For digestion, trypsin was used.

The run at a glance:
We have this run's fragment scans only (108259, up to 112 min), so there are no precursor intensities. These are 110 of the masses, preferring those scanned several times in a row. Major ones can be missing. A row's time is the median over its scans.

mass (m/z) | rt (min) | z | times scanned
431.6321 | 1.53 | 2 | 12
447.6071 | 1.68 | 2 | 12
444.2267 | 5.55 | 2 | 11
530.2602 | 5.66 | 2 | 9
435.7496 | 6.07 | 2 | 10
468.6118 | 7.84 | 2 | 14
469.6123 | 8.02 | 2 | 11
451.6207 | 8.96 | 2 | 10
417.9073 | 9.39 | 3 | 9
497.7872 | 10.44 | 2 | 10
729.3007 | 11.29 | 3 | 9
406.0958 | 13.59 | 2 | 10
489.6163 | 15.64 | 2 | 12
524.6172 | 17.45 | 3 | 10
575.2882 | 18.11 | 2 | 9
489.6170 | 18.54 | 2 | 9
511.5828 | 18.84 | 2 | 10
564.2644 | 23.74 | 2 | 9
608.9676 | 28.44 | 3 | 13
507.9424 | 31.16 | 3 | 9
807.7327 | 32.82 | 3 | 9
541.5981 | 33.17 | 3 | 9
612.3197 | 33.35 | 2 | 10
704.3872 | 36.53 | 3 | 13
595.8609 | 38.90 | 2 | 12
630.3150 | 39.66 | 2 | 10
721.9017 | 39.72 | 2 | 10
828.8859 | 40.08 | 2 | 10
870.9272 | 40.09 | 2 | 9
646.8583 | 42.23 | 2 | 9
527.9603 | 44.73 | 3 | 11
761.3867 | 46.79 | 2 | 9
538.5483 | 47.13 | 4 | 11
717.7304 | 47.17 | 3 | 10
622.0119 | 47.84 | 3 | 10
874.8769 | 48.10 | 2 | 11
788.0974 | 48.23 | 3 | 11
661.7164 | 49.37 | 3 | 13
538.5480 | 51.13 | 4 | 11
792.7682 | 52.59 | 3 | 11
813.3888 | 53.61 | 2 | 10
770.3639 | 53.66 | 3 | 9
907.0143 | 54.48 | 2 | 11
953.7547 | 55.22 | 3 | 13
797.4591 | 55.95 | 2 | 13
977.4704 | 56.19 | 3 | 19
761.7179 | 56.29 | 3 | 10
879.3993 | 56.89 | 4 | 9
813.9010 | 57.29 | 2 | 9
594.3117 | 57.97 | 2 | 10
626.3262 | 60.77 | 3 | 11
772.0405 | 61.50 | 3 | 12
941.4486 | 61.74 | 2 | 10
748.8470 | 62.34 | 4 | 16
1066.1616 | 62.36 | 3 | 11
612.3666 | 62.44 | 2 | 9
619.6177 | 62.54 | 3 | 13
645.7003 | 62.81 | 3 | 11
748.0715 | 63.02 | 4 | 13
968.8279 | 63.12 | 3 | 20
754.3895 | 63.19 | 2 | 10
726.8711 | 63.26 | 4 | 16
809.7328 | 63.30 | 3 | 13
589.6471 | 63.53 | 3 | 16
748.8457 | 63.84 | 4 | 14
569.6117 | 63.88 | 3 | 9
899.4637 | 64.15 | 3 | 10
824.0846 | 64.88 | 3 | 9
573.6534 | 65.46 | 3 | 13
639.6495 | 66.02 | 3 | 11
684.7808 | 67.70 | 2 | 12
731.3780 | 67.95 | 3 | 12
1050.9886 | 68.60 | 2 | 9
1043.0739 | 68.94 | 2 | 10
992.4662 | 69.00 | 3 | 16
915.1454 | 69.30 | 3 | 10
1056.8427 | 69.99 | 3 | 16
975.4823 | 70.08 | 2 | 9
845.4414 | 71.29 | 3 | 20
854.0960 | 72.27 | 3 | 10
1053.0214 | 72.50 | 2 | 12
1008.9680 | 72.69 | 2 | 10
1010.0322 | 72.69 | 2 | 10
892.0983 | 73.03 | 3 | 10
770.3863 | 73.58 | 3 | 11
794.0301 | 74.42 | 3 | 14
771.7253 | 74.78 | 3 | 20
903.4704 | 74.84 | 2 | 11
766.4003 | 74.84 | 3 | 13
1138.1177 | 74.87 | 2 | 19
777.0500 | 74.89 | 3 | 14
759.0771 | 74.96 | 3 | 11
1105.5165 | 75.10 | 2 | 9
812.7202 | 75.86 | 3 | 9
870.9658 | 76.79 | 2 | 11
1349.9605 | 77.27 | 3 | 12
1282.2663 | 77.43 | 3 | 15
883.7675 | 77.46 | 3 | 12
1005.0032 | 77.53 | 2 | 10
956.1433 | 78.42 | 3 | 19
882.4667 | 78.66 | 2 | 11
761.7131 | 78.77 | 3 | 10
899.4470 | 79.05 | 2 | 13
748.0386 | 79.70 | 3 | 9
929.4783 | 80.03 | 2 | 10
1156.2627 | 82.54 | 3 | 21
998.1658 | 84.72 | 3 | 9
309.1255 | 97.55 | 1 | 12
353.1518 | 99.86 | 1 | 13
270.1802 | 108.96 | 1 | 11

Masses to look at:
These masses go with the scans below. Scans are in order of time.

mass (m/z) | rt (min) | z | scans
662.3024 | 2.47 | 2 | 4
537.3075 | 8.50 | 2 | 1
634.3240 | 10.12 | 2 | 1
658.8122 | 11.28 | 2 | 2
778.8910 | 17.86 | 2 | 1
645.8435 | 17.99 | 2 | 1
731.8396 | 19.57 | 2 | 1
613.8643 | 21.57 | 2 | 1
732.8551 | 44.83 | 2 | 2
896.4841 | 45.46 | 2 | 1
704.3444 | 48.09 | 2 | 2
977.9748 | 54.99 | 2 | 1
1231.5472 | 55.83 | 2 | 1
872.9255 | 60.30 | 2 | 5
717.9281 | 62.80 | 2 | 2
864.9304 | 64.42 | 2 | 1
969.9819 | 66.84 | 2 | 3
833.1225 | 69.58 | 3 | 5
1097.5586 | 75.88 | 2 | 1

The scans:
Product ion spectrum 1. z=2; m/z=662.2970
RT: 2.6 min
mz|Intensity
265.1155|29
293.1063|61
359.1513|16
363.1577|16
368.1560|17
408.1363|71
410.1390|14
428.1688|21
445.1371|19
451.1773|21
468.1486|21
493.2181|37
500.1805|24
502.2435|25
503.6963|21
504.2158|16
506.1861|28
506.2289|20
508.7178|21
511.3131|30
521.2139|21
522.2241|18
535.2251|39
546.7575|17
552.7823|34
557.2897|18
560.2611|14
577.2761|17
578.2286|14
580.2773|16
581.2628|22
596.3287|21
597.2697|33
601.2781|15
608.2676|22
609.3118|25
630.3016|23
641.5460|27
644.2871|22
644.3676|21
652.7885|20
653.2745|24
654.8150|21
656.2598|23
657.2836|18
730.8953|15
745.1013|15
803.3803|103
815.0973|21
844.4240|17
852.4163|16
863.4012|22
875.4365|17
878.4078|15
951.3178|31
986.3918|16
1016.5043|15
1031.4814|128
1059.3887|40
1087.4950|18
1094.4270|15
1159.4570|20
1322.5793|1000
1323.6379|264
First choice: YEDLPENC[+57.0215]RK
ID confidence: 90%
Peak annotations:
1031.4814  y8
803.3803  y6
408.1363  b3
293.1063  b2
265.1155  a2
521.2139  b4
1159.4570  b9-H2O
577.2761  y4
560.2611  y4-NH3

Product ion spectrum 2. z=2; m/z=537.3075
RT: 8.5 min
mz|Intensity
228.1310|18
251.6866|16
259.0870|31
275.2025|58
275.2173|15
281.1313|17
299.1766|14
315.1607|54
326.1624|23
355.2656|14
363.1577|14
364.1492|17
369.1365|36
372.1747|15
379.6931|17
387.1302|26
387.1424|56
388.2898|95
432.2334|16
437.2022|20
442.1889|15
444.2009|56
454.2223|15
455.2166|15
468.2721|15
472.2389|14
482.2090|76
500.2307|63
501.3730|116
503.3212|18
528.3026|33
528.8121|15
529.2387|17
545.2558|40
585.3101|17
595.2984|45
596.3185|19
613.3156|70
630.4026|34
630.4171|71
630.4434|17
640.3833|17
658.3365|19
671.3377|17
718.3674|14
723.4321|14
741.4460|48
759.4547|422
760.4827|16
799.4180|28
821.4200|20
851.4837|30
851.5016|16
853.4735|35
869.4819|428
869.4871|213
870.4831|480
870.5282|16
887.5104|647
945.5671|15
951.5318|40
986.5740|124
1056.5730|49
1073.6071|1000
First choice: SVQEEIIKK
ID confidence: 99%
Peak annotations:
1073.6071  precursor
887.5104  y7
870.4831  y7-NH3
759.4547  y6
869.4871  y7-H2O
986.5740  y8
501.3730  y4
388.2898  y3
630.4171  y5
500.2307  int. QEEI
275.2025  y2
444.2009  b4
315.1607  b3
741.4460  y6-H2O
528.3026  precursor-H2O++
799.4180  b7
228.1310  int. VQ
372.1747  int. EEI
355.2656  int. IIK

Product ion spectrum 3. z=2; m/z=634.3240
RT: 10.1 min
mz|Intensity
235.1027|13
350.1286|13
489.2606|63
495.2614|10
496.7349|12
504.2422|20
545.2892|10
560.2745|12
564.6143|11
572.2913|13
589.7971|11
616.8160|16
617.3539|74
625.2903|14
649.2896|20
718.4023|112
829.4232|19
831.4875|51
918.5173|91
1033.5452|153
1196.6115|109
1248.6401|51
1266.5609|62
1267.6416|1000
First choice: AYDSLTKGEGVK
ID confidence: 99%
Peak annotations:
1267.6416  precursor
1033.5452  y10
718.4023  y7
1196.6115  y11
918.5173  y9
617.3539  y6
489.2606  y5
831.4875  y8
235.1027  b2
350.1286  b3
589.7971  y11-H2O++

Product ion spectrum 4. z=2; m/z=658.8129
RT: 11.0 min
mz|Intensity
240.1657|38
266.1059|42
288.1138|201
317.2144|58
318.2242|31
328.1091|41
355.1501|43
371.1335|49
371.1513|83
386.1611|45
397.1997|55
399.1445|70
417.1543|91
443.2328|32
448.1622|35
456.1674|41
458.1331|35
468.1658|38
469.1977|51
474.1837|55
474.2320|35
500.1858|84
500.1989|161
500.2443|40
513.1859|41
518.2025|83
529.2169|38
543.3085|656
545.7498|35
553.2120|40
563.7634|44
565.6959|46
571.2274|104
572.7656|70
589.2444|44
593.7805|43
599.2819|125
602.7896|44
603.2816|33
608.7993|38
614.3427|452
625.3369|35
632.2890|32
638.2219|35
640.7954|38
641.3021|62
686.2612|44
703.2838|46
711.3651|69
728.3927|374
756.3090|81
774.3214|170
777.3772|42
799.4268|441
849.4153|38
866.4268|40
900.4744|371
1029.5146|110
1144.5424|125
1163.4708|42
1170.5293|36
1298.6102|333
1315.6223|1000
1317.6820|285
First choice: TADETANAPEGIK
ID confidence: 99%
Peak annotations:
543.3085  y5
614.3427  y6
799.4268  y8
728.3927  y7
900.4744  y9
288.1138  b3
774.3214  b8
500.1989  b5-H2O
599.2819  y12-H2O++
1144.5424  y11
1029.5146  y10
571.2274  b6-H2O
417.1543  b4
518.2025  b5
756.3090  b8-H2O
572.7656  y11++
399.1445  b4-H2O
711.3651  y7-NH3
317.2144  y3
703.2838  b7
563.7634  y11-H2O++
589.2444  b6
686.2612  b7-NH3
1170.5293  b12

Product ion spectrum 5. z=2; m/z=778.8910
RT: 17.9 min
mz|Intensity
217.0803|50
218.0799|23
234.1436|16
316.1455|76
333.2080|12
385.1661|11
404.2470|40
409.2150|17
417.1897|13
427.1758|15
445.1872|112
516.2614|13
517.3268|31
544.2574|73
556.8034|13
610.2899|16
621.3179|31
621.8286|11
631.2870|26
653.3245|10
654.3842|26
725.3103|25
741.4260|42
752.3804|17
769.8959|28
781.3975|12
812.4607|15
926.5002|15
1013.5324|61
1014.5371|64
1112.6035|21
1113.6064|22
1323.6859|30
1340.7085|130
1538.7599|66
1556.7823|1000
First choice: SEVEVSNASHLAVSK
ID confidence: 99%
Peak annotations:
1556.7823  precursor
1340.7085  y13
445.1872  b4
316.1455  b3
544.2574  b5
1014.5371  y10 isotope
1013.5324  y10
217.0803  b2
741.4260  y7
404.2470  y4
621.3179  y12++
517.3268  y5
1323.6859  y13-NH3
769.8959  precursor-H2O++
654.3842  y6
631.2870  b6
1113.6064  y11 isotope
1112.6035  y11
409.2150  int. ASHL
234.1436  y2
427.1758  b4-H2O
926.5002  y9
812.4607  y8
516.2614  a5
556.8034  y11++
333.2080  y3
653.3245  b13-H2O++

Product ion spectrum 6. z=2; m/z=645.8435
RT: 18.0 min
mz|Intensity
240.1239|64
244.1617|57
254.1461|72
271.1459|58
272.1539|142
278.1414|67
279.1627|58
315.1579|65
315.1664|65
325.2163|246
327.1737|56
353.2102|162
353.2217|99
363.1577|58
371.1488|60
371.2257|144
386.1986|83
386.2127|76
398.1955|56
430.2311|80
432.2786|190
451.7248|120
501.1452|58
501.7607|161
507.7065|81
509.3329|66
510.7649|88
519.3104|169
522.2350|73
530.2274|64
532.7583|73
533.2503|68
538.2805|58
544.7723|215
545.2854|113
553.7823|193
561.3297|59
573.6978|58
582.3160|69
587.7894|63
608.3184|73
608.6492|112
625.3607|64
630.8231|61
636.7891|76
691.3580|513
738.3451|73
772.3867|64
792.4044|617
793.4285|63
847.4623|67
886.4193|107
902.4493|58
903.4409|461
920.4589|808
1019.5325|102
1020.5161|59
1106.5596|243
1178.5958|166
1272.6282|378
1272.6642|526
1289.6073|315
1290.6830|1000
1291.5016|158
First choice: LASVQTGDSLATK
ID confidence: 99%
Peak annotations:
1290.6830  precursor
920.4589  y9
792.4044  y8
691.3580  y7
903.4409  y9-NH3
1106.5596  y11
544.7723  y11-H2O++
553.7823  y11++
432.2786  y4
519.3104  y5
501.7607  y10-NH3++
371.2257  b4
451.7248  y9-H2O++
1019.5325  y10
386.1986  int. ASVQ
254.1461  b3-H2O
582.3160  b6-H2O
315.1664  int. SVQ
772.3867  b8
902.4493  y9-H2O
244.1617  a3

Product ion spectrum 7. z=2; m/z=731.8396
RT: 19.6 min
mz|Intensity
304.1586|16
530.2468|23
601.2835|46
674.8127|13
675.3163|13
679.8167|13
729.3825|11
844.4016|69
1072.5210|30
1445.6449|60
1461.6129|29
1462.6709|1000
First choice: NFEDIDKAPEER
ID confidence: 99%
Peak annotations:
844.4016  y7
601.2835  y5
1072.5210  y9
530.2468  y4
304.1586  y2
675.3163  y11++ isotope
674.8127  y11++
729.3825  y6

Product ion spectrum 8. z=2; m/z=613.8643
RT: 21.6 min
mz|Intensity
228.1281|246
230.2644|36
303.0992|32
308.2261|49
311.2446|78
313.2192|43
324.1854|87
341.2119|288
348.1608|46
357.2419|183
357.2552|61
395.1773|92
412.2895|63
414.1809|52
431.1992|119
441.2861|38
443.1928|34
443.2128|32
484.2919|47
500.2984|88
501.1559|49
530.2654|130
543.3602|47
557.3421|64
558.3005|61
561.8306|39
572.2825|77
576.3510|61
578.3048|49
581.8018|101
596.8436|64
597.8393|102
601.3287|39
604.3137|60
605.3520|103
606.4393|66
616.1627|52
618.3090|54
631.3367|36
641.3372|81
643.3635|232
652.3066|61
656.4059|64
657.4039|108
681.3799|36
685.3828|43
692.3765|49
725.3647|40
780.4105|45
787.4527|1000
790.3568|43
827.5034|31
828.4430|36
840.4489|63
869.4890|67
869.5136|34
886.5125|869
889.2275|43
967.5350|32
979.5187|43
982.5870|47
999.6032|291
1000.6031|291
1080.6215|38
First choice: NIIVMNGKPIK
ID confidence: 99%
Peak annotations:
787.4527  y7
886.5125  y8
999.6032  y9
1000.6031  y9 isotope
341.2119  b3
605.3520  precursor-NH3++
500.2984  y9++
324.1854  b3-NH3
869.4890  y8-NH3
656.4059  y6
357.2552  y3
982.5870  y9-NH3
313.2192  a3
685.3828  b6
725.3647  b7-NH3
1080.6215  b10
967.5350  b9

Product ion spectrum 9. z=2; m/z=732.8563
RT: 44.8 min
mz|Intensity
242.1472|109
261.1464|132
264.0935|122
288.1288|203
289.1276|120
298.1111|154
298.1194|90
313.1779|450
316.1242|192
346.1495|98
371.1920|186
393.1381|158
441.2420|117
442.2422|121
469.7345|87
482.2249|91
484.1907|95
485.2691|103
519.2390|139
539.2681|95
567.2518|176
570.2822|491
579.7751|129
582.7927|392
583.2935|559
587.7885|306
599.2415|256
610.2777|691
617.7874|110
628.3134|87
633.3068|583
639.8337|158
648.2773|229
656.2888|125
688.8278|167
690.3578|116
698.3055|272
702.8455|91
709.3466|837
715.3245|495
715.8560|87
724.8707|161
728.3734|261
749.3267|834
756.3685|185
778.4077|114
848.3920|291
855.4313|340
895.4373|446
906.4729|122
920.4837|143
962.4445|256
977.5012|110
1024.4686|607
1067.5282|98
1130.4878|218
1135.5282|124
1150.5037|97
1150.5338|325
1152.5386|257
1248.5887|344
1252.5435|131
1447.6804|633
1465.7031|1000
First choice: [+57.0215]-AALQEWVDYANK
ID confidence: 70%
Peak annotations:
709.3466  y6
610.2777  y5
1024.4686  y8
633.3068  y10++
570.2822  b5
895.4373  y7
1248.5887  y10-NH3
855.4313  b7
728.3734  a6
1152.5386  y9
371.1920  int. LQE
756.3685  b6
441.2420  b4

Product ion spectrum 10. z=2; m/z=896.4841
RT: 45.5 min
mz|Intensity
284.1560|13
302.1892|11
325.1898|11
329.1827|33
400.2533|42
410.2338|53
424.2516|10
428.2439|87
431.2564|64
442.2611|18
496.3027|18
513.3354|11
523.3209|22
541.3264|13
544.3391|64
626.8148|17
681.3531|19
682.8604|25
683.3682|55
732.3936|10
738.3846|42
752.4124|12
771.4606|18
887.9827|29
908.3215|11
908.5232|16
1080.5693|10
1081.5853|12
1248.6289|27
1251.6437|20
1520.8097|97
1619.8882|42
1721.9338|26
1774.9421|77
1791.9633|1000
First choice: ATVGVIGNGDHNLINIGK
ID confidence: 99%
Peak annotations:
1791.9633  precursor
1520.8097  y15
428.2439  b5
431.2564  y4
544.3391  y5
410.2338  b5-H2O
400.2533  a5
1619.8882  y16
738.3846  b15++
329.1827  b4
887.9827  precursor-NH3++
1248.6289  b13
682.8604  y13++
523.3209  b6-H2O
1251.6437  y12
681.3531  b14++
771.4606  y7
908.5232  y8
541.3264  b6
752.4124  y15-NH3++
513.3354  a6
732.3936  y14++
1080.5693  y10

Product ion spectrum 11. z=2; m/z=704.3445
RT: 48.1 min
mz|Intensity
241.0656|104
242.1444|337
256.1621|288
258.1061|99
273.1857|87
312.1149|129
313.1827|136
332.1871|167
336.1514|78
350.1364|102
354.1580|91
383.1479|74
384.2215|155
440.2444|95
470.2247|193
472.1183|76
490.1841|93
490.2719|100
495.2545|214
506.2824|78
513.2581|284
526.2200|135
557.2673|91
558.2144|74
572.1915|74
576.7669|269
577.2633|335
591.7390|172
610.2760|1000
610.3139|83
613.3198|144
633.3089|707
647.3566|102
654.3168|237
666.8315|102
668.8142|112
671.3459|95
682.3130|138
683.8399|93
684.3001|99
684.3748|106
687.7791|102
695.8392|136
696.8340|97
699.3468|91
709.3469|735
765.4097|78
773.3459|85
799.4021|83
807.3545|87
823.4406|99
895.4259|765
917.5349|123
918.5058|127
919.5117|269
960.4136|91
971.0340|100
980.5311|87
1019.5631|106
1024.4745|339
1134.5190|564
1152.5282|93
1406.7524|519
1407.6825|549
First choice: AALQEWVDYANK
ID confidence: 99%
Peak annotations:
610.2760  y5
895.4259  y7
709.3469  y6
633.3089  y10++
1134.5190  y9-H2O
1407.6825  precursor
1024.4745  y8
577.2633  y9++ isotope
256.1621  b3
513.2581  b5
576.7669  y9++
495.2545  y4
332.1871  y3
384.2215  b4
682.3130  b6-NH3
313.1827  int. ALQ
695.8392  precursor-NH3++
258.1061  int. QE
671.3459  a6
1152.5282  y9
557.2673  int. LQEW
699.3468  b6

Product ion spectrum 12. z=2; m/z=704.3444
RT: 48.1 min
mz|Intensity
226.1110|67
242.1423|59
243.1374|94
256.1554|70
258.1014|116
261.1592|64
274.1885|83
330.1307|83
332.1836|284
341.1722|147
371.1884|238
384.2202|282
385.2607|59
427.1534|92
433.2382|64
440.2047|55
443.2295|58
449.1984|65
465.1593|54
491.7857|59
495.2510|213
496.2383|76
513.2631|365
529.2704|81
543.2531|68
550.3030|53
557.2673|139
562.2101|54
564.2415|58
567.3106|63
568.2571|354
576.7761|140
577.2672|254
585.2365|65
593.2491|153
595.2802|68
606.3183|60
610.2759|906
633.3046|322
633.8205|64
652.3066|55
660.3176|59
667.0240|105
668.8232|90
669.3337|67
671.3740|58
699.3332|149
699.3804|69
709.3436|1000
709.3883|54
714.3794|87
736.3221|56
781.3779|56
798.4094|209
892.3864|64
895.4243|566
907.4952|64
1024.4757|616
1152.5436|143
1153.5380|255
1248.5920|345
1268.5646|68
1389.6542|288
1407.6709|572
The same precursor as scan 11 and at about the same time. Recurring here: that scan's b6, y3, y4, y5, y6, y7, y8 and y10++.
First choice: AALQEWVDYANK
ID confidence: 99%
Peak annotations:
709.3436  y6
610.2759  y5
1024.4757  y8
1407.6709  precursor
895.4243  y7
513.2631  b5
568.2571  y9-NH3++
1248.5920  y10-NH3
633.3046  y10++
332.1836  y3
384.2202  b4
371.1884  int. LQE
495.2510  y4
798.4094  b7
593.2491  y5-NH3
699.3332  b6
557.2673  int. LQEW
668.8232  y11++
496.2383  b5-NH3
543.2531  int. QEWV
449.1984  int. VDYA
660.3176  y11-NH3++
564.2415  int. WVDY
781.3779  b7-NH3

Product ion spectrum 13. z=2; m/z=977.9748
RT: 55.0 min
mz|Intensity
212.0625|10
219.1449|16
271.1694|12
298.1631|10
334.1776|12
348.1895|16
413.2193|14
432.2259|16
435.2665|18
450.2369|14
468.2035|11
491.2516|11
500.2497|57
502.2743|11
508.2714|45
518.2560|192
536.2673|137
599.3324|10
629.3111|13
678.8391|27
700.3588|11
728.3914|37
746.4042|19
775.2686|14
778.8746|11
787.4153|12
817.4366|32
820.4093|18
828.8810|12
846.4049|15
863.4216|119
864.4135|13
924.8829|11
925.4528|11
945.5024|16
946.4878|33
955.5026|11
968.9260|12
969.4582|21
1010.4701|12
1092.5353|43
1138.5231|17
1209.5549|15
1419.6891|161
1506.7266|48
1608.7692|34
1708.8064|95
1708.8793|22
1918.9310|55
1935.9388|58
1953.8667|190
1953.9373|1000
First choice: FVTTSPIAQM[+15.9949]PDSEFIR
ID confidence: 99%
Peak annotations:
518.2560  b5-H2O
1419.6891  y12
536.2673  b5
863.4216  y7
1708.8064  y15
1506.7266  y13
508.2714  a5
1092.5353  b10
728.3914  b7-H2O
817.4366  b8
969.4582  precursor-NH3++
746.4042  b7
435.2665  y3
1138.5231  y9
348.1895  b3
219.1449  a2
945.5024  b9
1209.5549  y10
846.4049  y7-NH3
1010.4701  y8

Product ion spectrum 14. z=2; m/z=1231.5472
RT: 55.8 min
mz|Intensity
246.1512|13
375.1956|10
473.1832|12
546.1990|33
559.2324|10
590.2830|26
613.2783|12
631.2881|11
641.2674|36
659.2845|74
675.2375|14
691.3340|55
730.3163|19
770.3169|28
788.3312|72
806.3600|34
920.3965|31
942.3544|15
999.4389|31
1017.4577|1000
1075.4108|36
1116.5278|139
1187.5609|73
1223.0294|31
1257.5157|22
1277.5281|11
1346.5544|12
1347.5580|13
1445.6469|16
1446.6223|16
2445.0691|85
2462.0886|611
First choice: DSLDDLEDGDSIAVPNDTTNEAR
ID confidence: 99%
Peak annotations:
1017.4577  y9
1116.5278  y10
659.2845  b6
1187.5609  y11
788.3312  b7
691.3340  y6
641.2674  b6-H2O
1075.4108  b10
806.3600  y7
546.1990  b5
920.3965  y8
999.4389  y9-H2O
1223.0294  precursor-NH3++
770.3169  b7-H2O
590.2830  y5
1257.5157  b12-H2O
1445.6469  b14
942.3544  b9-H2O
246.1512  y2
1347.5580  b13 isotope
473.1832  int. DDLE
1346.5544  b13
631.2881  a6
375.1956  y3

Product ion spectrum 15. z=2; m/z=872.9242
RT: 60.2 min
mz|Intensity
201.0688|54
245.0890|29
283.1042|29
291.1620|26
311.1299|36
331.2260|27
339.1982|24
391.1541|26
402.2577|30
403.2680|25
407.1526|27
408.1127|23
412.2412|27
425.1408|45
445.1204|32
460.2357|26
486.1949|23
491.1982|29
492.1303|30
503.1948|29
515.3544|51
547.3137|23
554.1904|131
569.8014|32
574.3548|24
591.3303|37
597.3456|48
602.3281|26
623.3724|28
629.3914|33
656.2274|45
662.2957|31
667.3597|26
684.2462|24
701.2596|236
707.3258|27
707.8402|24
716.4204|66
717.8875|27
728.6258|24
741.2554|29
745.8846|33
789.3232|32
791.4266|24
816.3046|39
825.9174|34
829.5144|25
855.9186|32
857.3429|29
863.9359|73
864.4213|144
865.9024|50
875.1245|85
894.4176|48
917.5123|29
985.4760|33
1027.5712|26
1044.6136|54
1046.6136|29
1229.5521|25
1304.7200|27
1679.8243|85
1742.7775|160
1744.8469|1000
First choice: M[+15.9949]YNEFGGTLSNLALAK
ID confidence: 99%
Peak annotations:
1744.8469  precursor
701.2596  b5
864.4213  precursor-NH3++
554.1904  b4
863.9359  precursor-H2O++
716.4204  y7
1044.6136  y11
515.3544  y5
425.1408  b3
629.3914  y6
741.2554  b6-NH3
717.8875  y14++
407.1526  int. YNE
1027.5712  y11-NH3
829.5144  y8
684.2462  b5-NH3

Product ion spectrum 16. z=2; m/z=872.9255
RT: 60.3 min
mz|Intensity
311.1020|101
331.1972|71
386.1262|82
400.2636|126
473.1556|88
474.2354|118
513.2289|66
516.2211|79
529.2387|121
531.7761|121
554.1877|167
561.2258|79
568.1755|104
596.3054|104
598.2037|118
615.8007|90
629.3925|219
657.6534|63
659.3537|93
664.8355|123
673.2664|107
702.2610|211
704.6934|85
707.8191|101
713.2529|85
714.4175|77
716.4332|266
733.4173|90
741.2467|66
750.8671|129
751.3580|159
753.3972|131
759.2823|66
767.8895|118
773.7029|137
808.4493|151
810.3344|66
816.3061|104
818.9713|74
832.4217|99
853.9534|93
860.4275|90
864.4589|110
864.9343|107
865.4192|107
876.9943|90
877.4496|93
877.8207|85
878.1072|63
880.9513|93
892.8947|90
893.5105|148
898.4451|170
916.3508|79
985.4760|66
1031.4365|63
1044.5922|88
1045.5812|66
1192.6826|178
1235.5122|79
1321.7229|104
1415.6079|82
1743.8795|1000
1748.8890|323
The same precursor as scan 15 and at about the same time. Recurring here: that scan's b4, y6, y7 and y11.
First choice: M[+15.9949]YNEFGGTLSNLALAK
ID confidence: 90%
Peak annotations:
716.4332  y7
629.3925  y6
554.1877  b4
311.1020  b2
1044.5922  y11
916.3508  b8
741.2467  b6-NH3

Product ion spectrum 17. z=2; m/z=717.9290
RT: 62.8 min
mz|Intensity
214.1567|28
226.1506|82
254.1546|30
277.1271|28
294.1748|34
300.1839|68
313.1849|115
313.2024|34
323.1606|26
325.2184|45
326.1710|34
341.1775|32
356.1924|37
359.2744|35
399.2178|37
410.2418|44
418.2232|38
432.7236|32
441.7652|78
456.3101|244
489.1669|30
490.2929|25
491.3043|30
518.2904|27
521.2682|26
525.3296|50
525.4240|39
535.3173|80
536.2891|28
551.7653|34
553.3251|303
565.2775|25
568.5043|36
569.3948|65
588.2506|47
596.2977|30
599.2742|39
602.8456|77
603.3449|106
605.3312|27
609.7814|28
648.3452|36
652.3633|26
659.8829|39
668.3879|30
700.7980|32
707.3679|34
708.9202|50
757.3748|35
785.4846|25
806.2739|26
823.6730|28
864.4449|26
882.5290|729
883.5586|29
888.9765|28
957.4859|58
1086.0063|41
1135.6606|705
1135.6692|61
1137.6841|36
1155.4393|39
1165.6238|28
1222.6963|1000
First choice: VLSPGVPTDIPIVK
ID confidence: 35%
Other contenders: VLSPGVPTDIPLVK - 30%; VLSPGVPTDLPLVK - 30%
Peak annotations under the best match:
1222.6963  y12
882.5290  y8
553.3251  b6
456.3101  y4
603.3449  y12-NH3++
535.3173  b6-H2O
441.7652  y8++
602.8456  y12-H2O++
300.1839  b3
569.3948  y5
1135.6692  y11
708.9202  precursor-H2O++
659.8829  y13-NH3++
326.1710  int. DIP
341.1775  int. SPGV
491.3043  y9++
668.3879  y13++
785.4846  y7

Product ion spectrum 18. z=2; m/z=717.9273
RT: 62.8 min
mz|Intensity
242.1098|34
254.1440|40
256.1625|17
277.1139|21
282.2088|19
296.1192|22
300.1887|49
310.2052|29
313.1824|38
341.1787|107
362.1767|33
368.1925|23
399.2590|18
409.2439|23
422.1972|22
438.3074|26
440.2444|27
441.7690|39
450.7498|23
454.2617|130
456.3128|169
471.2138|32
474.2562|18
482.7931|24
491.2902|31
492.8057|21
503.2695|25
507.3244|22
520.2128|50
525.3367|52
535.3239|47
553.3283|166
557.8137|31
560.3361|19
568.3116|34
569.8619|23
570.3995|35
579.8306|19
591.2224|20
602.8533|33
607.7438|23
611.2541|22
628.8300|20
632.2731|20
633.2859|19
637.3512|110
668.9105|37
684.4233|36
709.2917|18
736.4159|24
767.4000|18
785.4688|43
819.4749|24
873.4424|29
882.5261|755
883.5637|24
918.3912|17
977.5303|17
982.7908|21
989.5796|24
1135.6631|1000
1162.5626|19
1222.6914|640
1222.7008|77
First choice: VLSPGVPTDIPIVK
ID confidence: 35%
Other contenders: VLSPGVPTDIPLVK - 30%; VLSPGVPTDLPLVK - 30%
Peak annotations under the best match:
1135.6631  y11
882.5261  y8
456.3128  y4
553.3283  b6
454.2617  b5
637.3512  int. PTDIPI
341.1787  int. SPGV
1222.7008  y12
525.3367  a6
300.1887  b3
535.3239  b6-H2O
785.4688  y7
441.7690  y8++
684.4233  y6
242.1098  int. SPG

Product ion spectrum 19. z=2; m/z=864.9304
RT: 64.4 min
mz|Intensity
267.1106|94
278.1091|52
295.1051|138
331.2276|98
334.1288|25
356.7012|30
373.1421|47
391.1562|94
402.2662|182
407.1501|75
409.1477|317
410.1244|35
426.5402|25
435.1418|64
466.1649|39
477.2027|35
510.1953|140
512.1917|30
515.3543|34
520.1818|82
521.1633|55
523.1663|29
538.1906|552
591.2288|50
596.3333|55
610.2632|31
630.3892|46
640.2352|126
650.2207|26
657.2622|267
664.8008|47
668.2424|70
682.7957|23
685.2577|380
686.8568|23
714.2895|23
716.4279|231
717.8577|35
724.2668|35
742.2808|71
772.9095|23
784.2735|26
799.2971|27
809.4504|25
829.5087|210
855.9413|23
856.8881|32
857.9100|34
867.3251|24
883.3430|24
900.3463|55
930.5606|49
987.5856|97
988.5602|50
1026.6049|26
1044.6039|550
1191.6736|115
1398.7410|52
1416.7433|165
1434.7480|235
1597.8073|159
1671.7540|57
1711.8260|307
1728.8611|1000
Against scan 15, this peptide measures about 15.99 Da lighter. Shared peaks include that scan's y5, y7, y8 and y11. Shifted by that mass: that scan's b3 to 409.1477, b4 to 538.1906, b5 to 685.2577.
First choice: MYNEFGGTLSNLALAK
ID confidence: 99%
Peak annotations:
538.1906  b4
1044.6039  y11
685.2577  b5
409.1477  b3
657.2622  a5
1434.7480  y14
716.4279  y7
829.5087  y8
402.2662  y4
1416.7433  y14-H2O
1597.8073  y15
510.1953  a4
295.1051  b2
1191.6736  y12
331.2276  y3
987.5856  y10
391.1562  int. NEF
267.1106  a2
520.1818  b4-H2O
407.1501  int. YNE
742.2808  b6
668.2424  b5-NH3
596.3333  y12++
900.3463  b8
521.1633  b4-NH3
278.1091  int. YN
930.5606  y9
724.2668  b6-H2O
515.3543  y5
799.2971  b7
1026.6049  y11-H2O
883.3430  b8-NH3
855.9413  precursor-H2O++
714.2895  a6

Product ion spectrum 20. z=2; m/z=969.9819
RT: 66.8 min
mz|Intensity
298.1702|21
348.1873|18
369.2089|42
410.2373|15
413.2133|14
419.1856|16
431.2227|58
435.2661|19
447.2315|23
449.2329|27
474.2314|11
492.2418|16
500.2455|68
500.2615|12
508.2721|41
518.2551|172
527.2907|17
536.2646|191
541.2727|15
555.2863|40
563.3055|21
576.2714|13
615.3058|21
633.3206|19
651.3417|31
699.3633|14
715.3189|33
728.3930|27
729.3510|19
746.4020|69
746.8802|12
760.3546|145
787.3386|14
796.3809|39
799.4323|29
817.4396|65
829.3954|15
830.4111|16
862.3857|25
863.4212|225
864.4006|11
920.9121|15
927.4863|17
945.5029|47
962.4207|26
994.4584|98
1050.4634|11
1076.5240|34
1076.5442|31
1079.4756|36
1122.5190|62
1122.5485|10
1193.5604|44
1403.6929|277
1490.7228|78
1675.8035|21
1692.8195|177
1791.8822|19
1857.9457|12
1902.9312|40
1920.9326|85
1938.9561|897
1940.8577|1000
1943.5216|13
Against scan 13, this peptide measures about 15.99 Da lighter. Shared peaks include scan 13's b3, b5, b7, b8, b9, y3 and y7. Moved by the same mass: scan 13's b10 to 1076.5442, y9 to 1122.5190, y10 to 1193.5604, y12 to 1403.6929, y13 to 1490.7228.
First choice: FVTTSPIAQMPDSEFIR
ID confidence: 99%
Peak annotations:
1938.9561  precursor
1403.6929  y12
863.4212  y7
536.2646  b5
1692.8195  y15
518.2551  b5-H2O
994.4584  y8
1490.7228  y13
746.4020  b7
817.4396  b8
1122.5190  y9
431.2227  b4-H2O
945.5029  b9
1193.5604  y10
369.2089  int. SPIA
508.2721  a5
796.3809  y14++
1076.5442  b10
651.3417  y5
799.4323  b8-H2O
728.3930  b7-H2O
449.2329  b4
615.3058  b6-H2O
1675.8035  y15-NH3
435.2661  y3
633.3206  b6
1791.8822  y16
348.1873  b3
927.4863  b9-H2O
541.2727  int. PIAQM
410.2373  int. PIAQ

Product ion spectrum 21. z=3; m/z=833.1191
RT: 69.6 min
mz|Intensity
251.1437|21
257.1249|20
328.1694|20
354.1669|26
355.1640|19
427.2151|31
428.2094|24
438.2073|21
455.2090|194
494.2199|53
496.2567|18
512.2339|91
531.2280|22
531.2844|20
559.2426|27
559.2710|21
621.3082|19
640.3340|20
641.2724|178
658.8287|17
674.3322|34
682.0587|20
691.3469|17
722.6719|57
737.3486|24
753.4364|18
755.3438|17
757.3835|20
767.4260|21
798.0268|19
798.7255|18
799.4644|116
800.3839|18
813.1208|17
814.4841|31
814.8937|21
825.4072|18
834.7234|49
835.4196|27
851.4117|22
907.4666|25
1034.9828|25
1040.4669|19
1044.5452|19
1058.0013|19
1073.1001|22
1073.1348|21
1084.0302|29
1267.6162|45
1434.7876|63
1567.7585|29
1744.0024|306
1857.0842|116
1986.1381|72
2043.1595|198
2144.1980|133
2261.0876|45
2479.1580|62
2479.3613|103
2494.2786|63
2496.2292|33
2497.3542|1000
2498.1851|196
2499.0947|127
First choice: not identified

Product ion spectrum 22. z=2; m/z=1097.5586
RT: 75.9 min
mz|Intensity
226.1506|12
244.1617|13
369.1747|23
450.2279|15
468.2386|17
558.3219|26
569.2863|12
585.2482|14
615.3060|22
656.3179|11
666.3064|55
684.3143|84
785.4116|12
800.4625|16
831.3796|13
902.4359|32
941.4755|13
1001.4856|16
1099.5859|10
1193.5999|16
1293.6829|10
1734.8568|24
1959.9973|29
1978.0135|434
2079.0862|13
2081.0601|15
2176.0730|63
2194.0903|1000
First choice: DTPPSSVFAVYTELEKDAPK
ID confidence: 90%
Peak annotations:
2194.0903  precursor
1978.0135  y18
684.3143  b7
666.3064  b7-H2O
902.4359  b9
1959.9973  y18-H2O
558.3219  y5
369.1747  int. PPSS
1193.5999  y10
800.4625  y7
1001.4856  b10
585.2482  b6
244.1617  y2
2079.0862  y19
831.3796  b8
656.3179  a7

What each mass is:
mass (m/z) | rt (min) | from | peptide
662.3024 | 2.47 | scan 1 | YEDLPENC[+57.0215]RK
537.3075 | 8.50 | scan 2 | SVQEEIIKK
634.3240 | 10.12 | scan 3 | AYDSLTKGEGVK
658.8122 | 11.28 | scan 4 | TADETANAPEGIK
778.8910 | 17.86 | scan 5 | SEVEVSNASHLAVSK
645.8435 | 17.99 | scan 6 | LASVQTGDSLATK
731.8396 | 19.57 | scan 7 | NFEDIDKAPEER
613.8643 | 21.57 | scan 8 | NIIVMNGKPIK
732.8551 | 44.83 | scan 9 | [+57.0215]-AALQEWVDYANK (uncertain)
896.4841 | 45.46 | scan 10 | ATVGVIGNGDHNLINIGK
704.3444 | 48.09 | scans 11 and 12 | AALQEWVDYANK
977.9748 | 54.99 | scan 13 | FVTTSPIAQM[+15.9949]PDSEFIR
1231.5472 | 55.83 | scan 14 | DSLDDLEDGDSIAVPNDTTNEAR
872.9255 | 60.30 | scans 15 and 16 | M[+15.9949]YNEFGGTLSNLALAK
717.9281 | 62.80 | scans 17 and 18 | VLSPGVPTDIPIVK (I or L uncertain)
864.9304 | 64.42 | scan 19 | MYNEFGGTLSNLALAK
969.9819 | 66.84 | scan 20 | FVTTSPIAQMPDSEFIR
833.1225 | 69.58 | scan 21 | unassigned
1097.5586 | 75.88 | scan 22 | DTPPSSVFAVYTELEKDAPK